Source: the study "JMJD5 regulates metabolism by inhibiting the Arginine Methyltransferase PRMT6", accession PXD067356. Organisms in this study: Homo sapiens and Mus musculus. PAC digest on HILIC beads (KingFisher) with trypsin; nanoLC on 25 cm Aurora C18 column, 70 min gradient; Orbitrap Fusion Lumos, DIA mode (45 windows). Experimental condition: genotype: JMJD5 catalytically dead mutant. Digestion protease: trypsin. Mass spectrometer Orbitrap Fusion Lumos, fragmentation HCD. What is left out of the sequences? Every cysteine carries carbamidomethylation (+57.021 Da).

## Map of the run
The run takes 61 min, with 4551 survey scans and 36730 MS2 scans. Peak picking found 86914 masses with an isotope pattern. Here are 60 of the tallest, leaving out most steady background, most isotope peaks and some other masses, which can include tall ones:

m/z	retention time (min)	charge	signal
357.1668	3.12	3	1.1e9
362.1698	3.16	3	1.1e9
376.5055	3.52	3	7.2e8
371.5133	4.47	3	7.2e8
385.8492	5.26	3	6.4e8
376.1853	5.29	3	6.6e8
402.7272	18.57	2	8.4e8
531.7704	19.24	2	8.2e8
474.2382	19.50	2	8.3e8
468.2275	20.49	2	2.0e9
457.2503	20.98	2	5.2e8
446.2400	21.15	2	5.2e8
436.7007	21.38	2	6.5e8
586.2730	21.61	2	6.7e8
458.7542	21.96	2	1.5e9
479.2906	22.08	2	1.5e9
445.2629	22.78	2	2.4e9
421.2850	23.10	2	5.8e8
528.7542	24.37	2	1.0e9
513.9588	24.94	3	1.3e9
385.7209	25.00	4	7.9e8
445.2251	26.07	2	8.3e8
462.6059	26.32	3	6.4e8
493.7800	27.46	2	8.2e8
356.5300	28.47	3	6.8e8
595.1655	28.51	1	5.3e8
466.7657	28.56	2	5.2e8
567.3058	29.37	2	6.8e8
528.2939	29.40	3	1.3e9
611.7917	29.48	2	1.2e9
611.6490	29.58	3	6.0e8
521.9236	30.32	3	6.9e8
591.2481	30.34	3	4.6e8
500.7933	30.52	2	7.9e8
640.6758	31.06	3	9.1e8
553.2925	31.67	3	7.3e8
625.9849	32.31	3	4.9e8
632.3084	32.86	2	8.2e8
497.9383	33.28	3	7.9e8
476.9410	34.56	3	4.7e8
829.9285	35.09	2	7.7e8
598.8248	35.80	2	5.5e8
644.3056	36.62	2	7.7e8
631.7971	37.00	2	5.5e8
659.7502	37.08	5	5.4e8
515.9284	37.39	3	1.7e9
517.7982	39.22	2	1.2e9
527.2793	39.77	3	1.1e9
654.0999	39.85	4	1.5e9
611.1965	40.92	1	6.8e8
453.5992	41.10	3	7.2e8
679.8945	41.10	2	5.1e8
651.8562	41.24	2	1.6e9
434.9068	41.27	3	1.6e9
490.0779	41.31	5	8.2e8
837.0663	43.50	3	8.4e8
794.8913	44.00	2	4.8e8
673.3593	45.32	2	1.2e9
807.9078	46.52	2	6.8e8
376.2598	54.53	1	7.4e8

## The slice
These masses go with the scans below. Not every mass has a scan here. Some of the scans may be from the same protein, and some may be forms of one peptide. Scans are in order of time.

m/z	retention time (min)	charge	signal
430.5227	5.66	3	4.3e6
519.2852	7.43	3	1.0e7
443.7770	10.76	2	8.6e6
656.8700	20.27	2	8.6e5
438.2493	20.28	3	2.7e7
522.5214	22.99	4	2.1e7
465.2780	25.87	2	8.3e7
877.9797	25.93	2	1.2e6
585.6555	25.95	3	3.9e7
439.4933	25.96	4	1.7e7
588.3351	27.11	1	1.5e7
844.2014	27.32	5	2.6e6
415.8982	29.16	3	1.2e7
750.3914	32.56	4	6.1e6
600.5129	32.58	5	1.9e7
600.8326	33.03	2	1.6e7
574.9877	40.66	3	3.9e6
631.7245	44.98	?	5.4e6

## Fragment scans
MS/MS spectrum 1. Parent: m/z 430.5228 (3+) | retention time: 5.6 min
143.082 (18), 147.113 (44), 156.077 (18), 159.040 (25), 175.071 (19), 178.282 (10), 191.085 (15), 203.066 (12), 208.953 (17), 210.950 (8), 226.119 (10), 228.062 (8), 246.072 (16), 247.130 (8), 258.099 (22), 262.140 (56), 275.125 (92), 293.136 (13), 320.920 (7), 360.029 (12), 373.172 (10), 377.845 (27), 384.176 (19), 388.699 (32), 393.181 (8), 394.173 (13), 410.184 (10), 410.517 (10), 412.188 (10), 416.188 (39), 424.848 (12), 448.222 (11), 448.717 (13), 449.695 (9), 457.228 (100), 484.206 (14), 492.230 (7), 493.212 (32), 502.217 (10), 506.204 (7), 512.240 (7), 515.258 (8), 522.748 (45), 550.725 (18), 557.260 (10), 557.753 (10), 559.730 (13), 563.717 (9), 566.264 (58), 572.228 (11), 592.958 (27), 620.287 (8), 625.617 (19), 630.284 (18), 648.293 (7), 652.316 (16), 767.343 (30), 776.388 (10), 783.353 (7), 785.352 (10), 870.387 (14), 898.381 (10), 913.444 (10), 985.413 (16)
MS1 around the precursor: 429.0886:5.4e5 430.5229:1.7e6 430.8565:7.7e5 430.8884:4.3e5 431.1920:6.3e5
What each peak is: 147.113 y1; 262.140 y2; 492.230 y4; 620.287 y5; 776.388 y6; 388.699 y6^2+; 913.444 y7; 457.228 y7^2+; 522.748 y8^2+; 566.264 y9^2+; 377.845 y9^3+; 159.040 b1; 246.072 b2; 572.228 b9^2+; 373.172 y3-H2O; 448.222 y7-H2O^2+; 448.717 y7-NH3^2+; 557.260 y9-H2O^2+; 557.753 y9-NH3^2+; 228.062 b2-H2O; 506.204 b8-NH3^2+; 563.717 b9-NH3^2+; 424.848 p-NH3^3+; 512.240 int. SMHR; 515.258 int. RQTE
Candidates:
- (+43.01)-DSMHRQTEDK	90%
Protein: Liprin-alpha-1 (PPFIA1, Q13136)

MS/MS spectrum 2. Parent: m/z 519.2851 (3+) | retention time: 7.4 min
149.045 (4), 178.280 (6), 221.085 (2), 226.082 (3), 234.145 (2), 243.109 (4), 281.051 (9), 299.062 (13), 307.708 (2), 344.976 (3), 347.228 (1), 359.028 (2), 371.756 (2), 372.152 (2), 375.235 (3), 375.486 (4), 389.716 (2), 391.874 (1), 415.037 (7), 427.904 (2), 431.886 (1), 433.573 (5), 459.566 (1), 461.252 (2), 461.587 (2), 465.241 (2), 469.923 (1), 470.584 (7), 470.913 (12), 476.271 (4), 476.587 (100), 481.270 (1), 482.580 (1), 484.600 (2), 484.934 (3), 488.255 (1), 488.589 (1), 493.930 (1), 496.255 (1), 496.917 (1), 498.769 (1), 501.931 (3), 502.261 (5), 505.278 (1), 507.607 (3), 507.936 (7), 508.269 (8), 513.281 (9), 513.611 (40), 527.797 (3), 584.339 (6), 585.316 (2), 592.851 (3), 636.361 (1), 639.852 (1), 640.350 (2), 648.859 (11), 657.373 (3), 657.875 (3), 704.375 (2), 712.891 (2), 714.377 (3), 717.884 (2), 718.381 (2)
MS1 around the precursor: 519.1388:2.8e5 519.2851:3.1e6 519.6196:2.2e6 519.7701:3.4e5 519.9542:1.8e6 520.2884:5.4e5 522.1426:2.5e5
What each peak is: 592.851 y9^2+; 657.373 y10^2+; 481.270 y11^3+; 243.109 b2; 372.152 b3; 498.769 b8^2+; 527.797 y8-NH3^2+; 584.339 y9-NH3^2+; 648.859 y10-NH3^2+; 712.891 y11-NH3^2+; 226.082 b2-NH3; 513.281 p-H2O^3+; 513.611 p-NH3^3+; 657.875 y10^2+ isotope
Candidates:
- NQELQRARQREK	40%
- other	60%
Protein: Liprin-alpha-1 (PPFIA1, Q13136) (or a close relative), if the peptide is right

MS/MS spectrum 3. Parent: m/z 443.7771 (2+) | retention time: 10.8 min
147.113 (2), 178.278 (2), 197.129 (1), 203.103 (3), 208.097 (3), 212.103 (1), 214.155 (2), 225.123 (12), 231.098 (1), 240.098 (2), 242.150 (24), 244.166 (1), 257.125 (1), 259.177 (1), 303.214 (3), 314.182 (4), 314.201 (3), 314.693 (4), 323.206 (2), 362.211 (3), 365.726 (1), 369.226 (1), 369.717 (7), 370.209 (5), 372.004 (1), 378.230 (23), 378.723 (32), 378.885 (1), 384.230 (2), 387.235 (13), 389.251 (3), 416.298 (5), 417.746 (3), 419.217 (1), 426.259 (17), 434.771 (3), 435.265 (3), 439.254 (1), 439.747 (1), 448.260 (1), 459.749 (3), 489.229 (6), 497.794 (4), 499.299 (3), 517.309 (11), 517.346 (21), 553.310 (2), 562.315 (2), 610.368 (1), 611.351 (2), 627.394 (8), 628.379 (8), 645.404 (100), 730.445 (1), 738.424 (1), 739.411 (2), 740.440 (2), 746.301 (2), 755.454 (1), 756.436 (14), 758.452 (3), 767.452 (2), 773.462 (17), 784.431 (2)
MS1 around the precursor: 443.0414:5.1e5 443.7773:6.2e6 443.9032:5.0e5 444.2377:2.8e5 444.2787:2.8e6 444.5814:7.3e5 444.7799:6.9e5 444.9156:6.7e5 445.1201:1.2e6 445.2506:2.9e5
What each peak is: 147.113 y1; 303.214 y2; 416.298 y3; 517.346 y4; 259.177 y4^2+; 645.404 y5; 323.206 y5^2+; 773.462 y6; 387.235 y6^2+; 242.150 b2; 370.209 b3; 740.440 b6; 627.394 y5-H2O; 628.379 y5-NH3; 314.201 y5-H2O^2+; 314.693 y5-NH3^2+; 755.454 y6-H2O; 756.436 y6-NH3; 378.230 y6-H2O^2+; 378.723 y6-NH3^2+; 225.123 b2-NH3; 362.211 b6-NH3^2+; 214.155 a2; 434.771 p-H2O^2+; 435.265 p-NH3^2+; 257.125 int. QQ; 499.299 int. QTLR
Candidates:
- LQQTLRK	99%
Protein: Liprin-alpha-1 (PPFIA1, Q13136)

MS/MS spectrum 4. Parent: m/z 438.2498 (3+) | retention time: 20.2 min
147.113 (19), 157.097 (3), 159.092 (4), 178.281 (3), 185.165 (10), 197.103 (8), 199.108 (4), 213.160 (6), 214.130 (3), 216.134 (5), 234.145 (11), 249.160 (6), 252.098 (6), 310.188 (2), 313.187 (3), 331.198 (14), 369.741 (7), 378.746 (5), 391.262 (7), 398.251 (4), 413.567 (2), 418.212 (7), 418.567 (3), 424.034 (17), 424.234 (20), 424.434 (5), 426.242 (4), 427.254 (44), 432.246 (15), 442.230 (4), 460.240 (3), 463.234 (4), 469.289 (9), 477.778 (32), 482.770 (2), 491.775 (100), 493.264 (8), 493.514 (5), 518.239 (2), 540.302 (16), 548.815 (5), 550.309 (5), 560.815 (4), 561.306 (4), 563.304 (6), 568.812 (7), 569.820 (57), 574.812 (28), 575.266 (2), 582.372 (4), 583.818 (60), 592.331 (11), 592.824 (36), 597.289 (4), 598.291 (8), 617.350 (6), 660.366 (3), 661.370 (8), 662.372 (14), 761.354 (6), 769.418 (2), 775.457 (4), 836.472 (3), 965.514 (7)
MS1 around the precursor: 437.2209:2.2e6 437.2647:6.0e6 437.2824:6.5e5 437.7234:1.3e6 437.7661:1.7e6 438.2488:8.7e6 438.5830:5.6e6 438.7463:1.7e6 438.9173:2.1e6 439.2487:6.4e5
What each peak is: 147.113 y1; 234.145 y2; 331.198 y3; 460.240 y4; 575.266 y5; 550.309 y10^2+; 214.130 b2; 398.251 b4; 469.289 b5; 582.372 b6; 369.741 b7^2+; 427.254 b8^2+; 491.775 b9^2+; 540.302 b10^2+; 583.818 b11^2+; 216.134 y2-H2O; 313.187 y3-H2O; 157.097 y3-H2O^2+; 442.230 y4-H2O; 197.103 b2-NH3; 310.188 b3-NH3; 836.472 b8-NH3; 965.514 b9-NH3; 482.770 b9-H2O^2+; 574.812 b11-H2O^2+; 432.246 p-H2O^3+
Candidates:
- GRLAALRDEPSK	99%
Protein: Liprin-alpha-1 (PPFIA1, Q13136)

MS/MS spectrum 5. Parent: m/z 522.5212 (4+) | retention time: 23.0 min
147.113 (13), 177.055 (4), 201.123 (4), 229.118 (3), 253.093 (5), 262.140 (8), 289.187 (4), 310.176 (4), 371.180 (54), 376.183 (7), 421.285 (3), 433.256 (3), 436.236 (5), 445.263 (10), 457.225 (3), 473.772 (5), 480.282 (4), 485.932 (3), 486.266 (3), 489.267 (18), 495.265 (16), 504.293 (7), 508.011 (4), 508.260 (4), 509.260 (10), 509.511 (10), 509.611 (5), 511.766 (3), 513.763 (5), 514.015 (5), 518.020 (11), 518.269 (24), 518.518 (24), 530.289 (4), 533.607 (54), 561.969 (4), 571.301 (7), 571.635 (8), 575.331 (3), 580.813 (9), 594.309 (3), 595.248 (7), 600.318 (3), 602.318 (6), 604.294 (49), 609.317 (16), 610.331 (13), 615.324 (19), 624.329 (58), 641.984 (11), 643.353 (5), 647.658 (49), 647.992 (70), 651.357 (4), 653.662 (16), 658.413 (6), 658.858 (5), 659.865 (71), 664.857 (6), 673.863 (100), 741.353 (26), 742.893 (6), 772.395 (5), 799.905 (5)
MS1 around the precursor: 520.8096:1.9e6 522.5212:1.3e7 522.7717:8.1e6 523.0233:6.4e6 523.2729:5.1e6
What each peak is: 147.113 y1; 262.140 y2; 376.183 y3; 489.267 y4; 604.294 y5; 741.353 y6; 371.180 y6^2+; 433.256 b3; 504.293 b4; 575.331 b5; 530.289 b9^2+; 580.813 b10^2+; 624.329 b11^2+; 673.863 b12^2+; 495.265 b13^3+; 799.905 b14^2+; 533.607 b14^3+; 571.301 b15^3+; 609.317 b16^3+; 647.658 b17^3+; 615.324 b11-H2O^2+; 664.857 b12-H2O^2+; 518.020 p-H2O^4+; 518.269 p-NH3^4+; 201.123 int. DL-CO; 229.118 int. DL; 253.093 int. HD; 518.518 p-NH3^4+ isotope; 571.635 b15^3+ isotope; 647.992 b17^3+ isotope
Candidates:
- RYLAAQREATSVHDLNDK	99%
Protein: Liprin-alpha-1 (PPFIA1, Q13136)

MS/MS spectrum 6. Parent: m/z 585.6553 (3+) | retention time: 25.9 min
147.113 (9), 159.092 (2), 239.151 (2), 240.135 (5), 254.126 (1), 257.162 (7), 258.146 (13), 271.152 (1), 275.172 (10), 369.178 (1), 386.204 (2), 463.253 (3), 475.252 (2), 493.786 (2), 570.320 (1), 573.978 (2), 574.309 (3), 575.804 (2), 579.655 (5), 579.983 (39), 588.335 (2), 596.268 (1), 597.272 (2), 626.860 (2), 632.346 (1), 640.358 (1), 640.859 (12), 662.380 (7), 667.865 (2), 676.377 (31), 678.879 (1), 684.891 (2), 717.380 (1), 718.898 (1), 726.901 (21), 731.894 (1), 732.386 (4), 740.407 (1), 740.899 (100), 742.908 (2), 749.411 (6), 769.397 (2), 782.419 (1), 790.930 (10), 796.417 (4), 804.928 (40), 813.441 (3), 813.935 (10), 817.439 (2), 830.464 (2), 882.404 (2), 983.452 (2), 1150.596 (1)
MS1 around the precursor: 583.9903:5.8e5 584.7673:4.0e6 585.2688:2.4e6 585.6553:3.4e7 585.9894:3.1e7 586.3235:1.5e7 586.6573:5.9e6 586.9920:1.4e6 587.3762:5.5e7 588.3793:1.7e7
What each peak is: 147.113 y1; 275.172 y2; 475.252 y4; 588.335 y5; 717.380 y6; 830.464 y7; 493.786 y8^2+; 678.879 y11^2+; 742.908 y12^2+; 271.152 b2; 640.358 b5; 769.397 b6; 463.253 b7^2+; 640.859 b10^2+; 676.377 b11^2+; 740.899 b12^2+; 804.928 b13^2+; 257.162 y2-H2O; 258.146 y2-NH3; 386.204 y3-H2O; 813.441 y7-NH3; 254.126 b2-NH3; 1150.596 b9-NH3; 575.804 b9-NH3^2+; 632.346 b10-NH3^2+; 667.865 b11-NH3^2+; 731.894 b12-H2O^2+; 732.386 b12-NH3^2+; 796.417 b13-NH3^2+; 579.655 p-H2O^3+; 579.983 p-NH3^3+
Candidates:
- NRQLQERLELAEQK	99%
Protein: Liprin-alpha-1 (PPFIA1, Q13136) (or a close relative)

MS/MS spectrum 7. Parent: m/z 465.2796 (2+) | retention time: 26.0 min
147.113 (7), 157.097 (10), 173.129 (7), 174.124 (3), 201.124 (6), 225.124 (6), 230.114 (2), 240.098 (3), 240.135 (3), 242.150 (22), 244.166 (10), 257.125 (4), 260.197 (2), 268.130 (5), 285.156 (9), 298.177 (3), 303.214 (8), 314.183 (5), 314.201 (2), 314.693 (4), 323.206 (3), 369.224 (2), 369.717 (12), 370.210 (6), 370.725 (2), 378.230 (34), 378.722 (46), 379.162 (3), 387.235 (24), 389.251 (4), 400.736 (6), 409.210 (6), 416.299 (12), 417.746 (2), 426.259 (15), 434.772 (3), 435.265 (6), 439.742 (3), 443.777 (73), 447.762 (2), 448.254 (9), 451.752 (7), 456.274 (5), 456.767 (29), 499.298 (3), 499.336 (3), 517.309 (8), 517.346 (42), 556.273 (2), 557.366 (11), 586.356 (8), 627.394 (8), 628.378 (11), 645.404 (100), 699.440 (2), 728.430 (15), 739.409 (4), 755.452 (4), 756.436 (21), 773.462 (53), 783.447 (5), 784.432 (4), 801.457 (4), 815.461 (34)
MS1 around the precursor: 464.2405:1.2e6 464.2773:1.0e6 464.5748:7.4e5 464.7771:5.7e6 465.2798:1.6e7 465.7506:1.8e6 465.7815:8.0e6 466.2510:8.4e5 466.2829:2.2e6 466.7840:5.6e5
Relative to scan 3, this peptide measures about 43.00 Da heavier. Recurring here: that scan's y1, y2, y3, y4, y5, y5^2+, y6 and y6^2+. Moved by the same mass: scan 3's b2 to 285.156, b6 to 783.447.
What each peak is: 147.113 y1; 303.214 y2; 416.299 y3; 517.346 y4; 645.404 y5; 323.206 y5^2+; 773.462 y6; 387.235 y6^2+; 157.097 b1; 285.156 b2; 783.447 b6; 499.336 y4-H2O; 627.394 y5-H2O; 628.378 y5-NH3; 314.201 y5-H2O^2+; 314.693 y5-NH3^2+; 755.452 y6-H2O; 756.436 y6-NH3; 378.230 y6-H2O^2+; 378.722 y6-NH3^2+; 268.130 b2-NH3; 456.274 p-H2O^2+; 456.767 p-NH3^2+; 230.114 int. QT; 257.125 int. QQ; 499.298 int. QTLR
Candidates:
- (+43.01)-LQQTLRK	80%
- other	20%
Protein: Liprin-alpha-1 (PPFIA1, Q13136), if the peptide is right

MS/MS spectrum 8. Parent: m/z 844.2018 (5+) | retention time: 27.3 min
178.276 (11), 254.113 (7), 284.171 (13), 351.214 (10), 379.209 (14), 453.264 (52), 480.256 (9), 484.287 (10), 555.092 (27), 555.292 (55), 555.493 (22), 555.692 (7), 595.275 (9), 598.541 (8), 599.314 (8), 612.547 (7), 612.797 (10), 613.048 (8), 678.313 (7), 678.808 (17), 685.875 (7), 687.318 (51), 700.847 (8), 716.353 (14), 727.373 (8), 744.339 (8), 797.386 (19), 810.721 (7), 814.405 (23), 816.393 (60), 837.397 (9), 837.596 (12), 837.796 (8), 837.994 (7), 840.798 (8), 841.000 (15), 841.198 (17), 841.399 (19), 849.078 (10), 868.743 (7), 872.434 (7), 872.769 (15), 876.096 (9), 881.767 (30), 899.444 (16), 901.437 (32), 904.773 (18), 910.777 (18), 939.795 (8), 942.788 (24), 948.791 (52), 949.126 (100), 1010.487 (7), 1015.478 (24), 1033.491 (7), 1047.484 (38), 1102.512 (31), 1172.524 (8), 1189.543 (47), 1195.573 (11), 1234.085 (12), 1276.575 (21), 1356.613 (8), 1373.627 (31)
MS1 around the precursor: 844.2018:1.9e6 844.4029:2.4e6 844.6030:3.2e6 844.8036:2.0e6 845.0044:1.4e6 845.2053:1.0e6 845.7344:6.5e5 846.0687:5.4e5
What each peak is: 284.171 y2; 484.287 y4; 599.314 y5; 727.373 y6; 814.405 y7; 901.437 y8; 1015.478 y9; 1102.512 y10; 1189.543 y11; 595.275 y11^2+; 1276.575 y12; 1373.627 y13; 687.318 y13^2+; 744.339 y14^2+; 837.397 y16^2+; 379.209 b4; 480.256 b5; 1047.484 b10; 716.353 b13^2+; 1195.573 b22^2+; 797.386 b22^3+; 816.393 b23^3+; 881.767 b25^3+; 910.777 b26^3+; 948.791 b27^3+; 1172.524 y11-NH3; 1356.613 y13-NH3; 678.313 y13-H2O^2+; 678.808 y13-NH3^2+; 899.444 b16-NH3^2+; 351.214 a4; 840.798 p-NH3^5+; 841.000 p-NH3^5+ isotope; 841.198 p-NH3^5+ 2nd isotope; 841.399 p-NH3^5+ 3rd isotope; 949.126 b27^3+ isotope
Candidates:
- GALHTVSHEDIRDIRNSTGSQDGPVSNPSSSNSSQDSLHK	99%
Protein: Liprin-alpha-1 (PPFIA1, Q13136)

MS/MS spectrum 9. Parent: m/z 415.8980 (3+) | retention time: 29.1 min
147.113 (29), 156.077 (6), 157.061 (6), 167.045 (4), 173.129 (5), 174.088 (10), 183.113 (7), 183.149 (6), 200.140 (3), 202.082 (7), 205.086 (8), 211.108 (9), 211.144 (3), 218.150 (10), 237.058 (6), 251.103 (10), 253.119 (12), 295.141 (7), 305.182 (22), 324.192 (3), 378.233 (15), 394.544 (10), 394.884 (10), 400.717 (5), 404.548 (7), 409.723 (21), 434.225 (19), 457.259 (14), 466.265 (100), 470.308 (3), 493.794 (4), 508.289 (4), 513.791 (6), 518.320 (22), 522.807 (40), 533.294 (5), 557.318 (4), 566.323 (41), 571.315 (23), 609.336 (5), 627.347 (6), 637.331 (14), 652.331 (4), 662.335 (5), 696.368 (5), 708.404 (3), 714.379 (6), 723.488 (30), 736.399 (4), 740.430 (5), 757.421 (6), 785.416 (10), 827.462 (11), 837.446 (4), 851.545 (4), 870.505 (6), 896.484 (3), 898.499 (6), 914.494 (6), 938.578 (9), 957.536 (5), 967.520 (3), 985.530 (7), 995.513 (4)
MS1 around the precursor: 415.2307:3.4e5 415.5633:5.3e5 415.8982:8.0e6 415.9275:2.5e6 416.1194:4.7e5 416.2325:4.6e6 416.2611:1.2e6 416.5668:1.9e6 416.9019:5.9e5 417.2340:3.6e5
What each peak is: 147.113 y1; 218.150 y2; 305.182 y3; 434.225 y4; 533.294 y5; 662.335 y6; 409.723 y7^2+; 466.265 y8^2+; 522.807 y9^2+; 566.323 y10^2+; 202.082 b2; 200.140 y2-H2O; 400.717 y7-H2O^2+; 914.494 y8-NH3; 457.259 y8-H2O^2+; 557.318 y10-H2O^2+; 696.368 b6-NH3; 174.088 a2; 470.308 int. SLLR
Candidates:
- NSLLREVESAK	99%
Protein: Liprin-alpha-1 (PPFIA1, Q13136)

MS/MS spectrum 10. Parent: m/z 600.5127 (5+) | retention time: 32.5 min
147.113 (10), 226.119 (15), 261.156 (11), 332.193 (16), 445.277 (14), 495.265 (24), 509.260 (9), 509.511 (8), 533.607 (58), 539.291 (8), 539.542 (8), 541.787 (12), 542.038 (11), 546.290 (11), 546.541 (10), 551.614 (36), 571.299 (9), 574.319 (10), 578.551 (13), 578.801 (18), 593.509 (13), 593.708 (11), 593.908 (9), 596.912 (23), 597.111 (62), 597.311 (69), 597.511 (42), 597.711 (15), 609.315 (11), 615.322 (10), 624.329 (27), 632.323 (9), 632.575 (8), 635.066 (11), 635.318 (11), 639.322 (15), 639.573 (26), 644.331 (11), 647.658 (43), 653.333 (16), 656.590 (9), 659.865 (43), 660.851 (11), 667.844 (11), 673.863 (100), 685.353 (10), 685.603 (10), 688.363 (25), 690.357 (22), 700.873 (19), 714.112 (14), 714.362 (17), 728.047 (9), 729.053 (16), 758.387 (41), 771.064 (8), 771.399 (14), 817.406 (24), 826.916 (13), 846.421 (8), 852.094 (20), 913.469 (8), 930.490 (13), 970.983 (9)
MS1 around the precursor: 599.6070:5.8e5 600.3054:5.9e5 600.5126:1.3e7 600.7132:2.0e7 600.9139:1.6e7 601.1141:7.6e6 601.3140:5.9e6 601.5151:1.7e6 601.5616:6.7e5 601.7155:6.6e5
Against scan 5, the neutral mass is about 911.47 Da heavier. Shared peaks include scan 5's b11^2+, b12^2+, b13^3+, b14^3+, b15^3+, b16^3+, b17^3+ and y1. Moved by the same mass, divided by the ion's charge: scan 5's y6^2+ to 826.916 (y14^2+ here).
What each peak is: 147.113 y1; 261.156 y2; 332.193 y3; 445.277 y4; 574.319 y5; 688.363 y6; 817.406 y7; 930.490 y8; 644.331 y11^2+; 700.873 y12^2+; 758.387 y13^2+; 826.916 y14^2+; 551.614 y14^3+; 624.329 b11^2+; 673.863 b12^2+; 495.265 b13^3+; 533.607 b14^3+; 571.299 b15^3+; 913.469 b16^2+; 609.315 b16^3+; 970.983 b17^2+; 647.658 b17^3+; 690.357 b18^3+; 728.047 b19^3+; 771.064 b20^3+; 852.094 b22^3+; 578.801 y10-NH3^2+; 615.322 b11-H2O^2+; 596.912 p-H2O^5+; 597.111 p-NH3^5+; 597.311 p-NH3^5+ isotope; 597.511 p-NH3^5+ 2nd isotope; 597.711 p-NH3^5+ 3rd isotope; 771.399 b20^3+ isotope
Candidates:
- RYLAAQREATSVHDLNDKLENEIANK	99%
Protein: Liprin-alpha-1 (PPFIA1, Q13136)

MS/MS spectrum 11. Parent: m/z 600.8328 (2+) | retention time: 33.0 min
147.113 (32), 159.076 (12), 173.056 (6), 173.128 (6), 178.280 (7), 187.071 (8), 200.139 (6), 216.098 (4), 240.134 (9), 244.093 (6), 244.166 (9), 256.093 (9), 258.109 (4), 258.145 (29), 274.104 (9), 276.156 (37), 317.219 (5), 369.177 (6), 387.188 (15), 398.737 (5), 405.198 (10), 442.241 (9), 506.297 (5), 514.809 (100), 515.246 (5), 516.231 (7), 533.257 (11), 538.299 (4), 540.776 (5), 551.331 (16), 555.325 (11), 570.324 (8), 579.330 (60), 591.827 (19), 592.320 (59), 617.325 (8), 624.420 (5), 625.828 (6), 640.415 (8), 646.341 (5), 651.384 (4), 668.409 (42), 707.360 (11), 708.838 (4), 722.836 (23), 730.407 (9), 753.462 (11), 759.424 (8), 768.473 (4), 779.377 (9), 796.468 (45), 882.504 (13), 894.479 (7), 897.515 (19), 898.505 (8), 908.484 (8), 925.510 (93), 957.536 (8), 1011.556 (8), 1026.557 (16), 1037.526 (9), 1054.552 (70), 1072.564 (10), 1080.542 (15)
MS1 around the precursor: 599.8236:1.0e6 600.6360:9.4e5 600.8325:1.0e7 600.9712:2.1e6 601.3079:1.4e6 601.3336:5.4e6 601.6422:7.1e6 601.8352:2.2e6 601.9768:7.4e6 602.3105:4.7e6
What each peak is: 147.113 y1; 276.156 y2; 405.198 y3; 533.257 y4; 646.341 y5; 759.424 y6; 514.809 y8^2+; 173.056 b1; 442.241 b3; 555.325 b4; 668.409 b5; 796.468 b6; 398.737 b6^2+; 925.510 b7; 1054.552 b8; 387.188 y3-H2O; 515.246 y4-H2O; 516.231 y4-NH3; 897.515 y7-H2O; 898.505 y7-NH3; 506.297 y8-NH3^2+; 538.299 b4-NH3; 651.384 b5-NH3; 908.484 b7-NH3; 1037.526 b8-NH3; 258.145 a2; 640.415 a5; 768.473 a6; 1026.557 a8; 591.827 p-H2O^2+; 592.320 p-NH3^2+; 258.109 int. QE
Candidates:
- (+43.01)-EIRLIQEEK	90%
Protein: Liprin-alpha-1 (PPFIA1, Q13136) (or a close relative)

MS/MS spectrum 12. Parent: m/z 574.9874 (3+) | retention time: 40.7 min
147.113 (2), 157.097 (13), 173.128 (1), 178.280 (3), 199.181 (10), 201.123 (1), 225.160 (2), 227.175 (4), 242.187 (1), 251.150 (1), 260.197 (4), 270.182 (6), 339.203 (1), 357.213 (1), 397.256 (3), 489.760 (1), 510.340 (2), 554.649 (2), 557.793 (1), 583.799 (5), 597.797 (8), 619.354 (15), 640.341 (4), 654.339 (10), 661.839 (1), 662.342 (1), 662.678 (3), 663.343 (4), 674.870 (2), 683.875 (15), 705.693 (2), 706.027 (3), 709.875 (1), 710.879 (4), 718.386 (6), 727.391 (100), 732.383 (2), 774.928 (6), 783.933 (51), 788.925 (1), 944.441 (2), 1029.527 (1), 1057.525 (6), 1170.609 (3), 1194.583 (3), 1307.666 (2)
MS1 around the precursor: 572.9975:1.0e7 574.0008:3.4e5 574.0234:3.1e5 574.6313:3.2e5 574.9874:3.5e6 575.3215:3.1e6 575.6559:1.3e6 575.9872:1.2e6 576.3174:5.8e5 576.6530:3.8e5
What each peak is: 147.113 y1; 260.197 y2; 397.256 y3; 510.340 y4; 619.354 y10^2+; 683.875 y11^2+; 727.391 y12^2+; 783.933 y13^2+; 157.097 b1; 270.182 b2; 357.213 b3; 732.383 b12^2+; 788.925 b13^2+; 674.870 y11-H2O^2+; 718.386 y12-H2O^2+; 774.928 y13-H2O^2+; 339.203 b3-H2O; 242.187 a2; 173.128 int. LS-CO; 201.123 int. LS; 251.150 int. LH
Candidates:
- (+43.01)-LLSESNERLQLHLK	85%
- other	15%
Protein: Liprin-alpha-1 (PPFIA1, Q13136) (or a close relative)

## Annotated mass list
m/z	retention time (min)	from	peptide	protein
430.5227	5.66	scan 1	(+43.01)-DSMHRQTEDK	PPFIA1
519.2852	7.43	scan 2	NQELQRARQREK (only a guess)	PPFIA1 (or a close relative), if the peptide is right
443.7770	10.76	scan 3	LQQTLRK	PPFIA1
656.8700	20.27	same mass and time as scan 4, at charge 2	GRLAALRDEPSK	PPFIA1
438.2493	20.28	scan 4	GRLAALRDEPSK	PPFIA1
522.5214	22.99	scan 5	RYLAAQREATSVHDLNDK	PPFIA1
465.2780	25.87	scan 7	(+43.01)-LQQTLRK (uncertain)	PPFIA1, if the peptide is right
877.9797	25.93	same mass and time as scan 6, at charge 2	NRQLQERLELAEQK	PPFIA1 (or a close relative)
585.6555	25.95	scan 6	NRQLQERLELAEQK	PPFIA1 (or a close relative)
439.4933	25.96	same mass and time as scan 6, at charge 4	NRQLQERLELAEQK	PPFIA1 (or a close relative)
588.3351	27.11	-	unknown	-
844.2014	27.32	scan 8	GALHTVSHEDIRDIRNSTGSQDGPVSNPSSSNSSQDSLHK	PPFIA1
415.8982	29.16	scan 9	NSLLREVESAK	PPFIA1
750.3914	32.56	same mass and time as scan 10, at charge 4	RYLAAQREATSVHDLNDKLENEIANK	PPFIA1
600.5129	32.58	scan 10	RYLAAQREATSVHDLNDKLENEIANK	PPFIA1
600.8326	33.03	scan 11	(+43.01)-EIRLIQEEK	PPFIA1 (or a close relative)
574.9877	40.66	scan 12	(+43.01)-LLSESNERLQLHLK	PPFIA1 (or a close relative)
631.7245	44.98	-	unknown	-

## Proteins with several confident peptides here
- Scans 1, 3, 4, 5, 6, 8, 9, 10, 11 and 12: 10 peptides of Liprin-alpha-1 (PPFIA1, Q13136). These scans cover residues 328-384, 454-467, 477-487, 558-569, 642-650 and 757-796 of its 1202 residues. 3 of the peptides could also come from a close relative. Scans 2 and 7 may belong here too.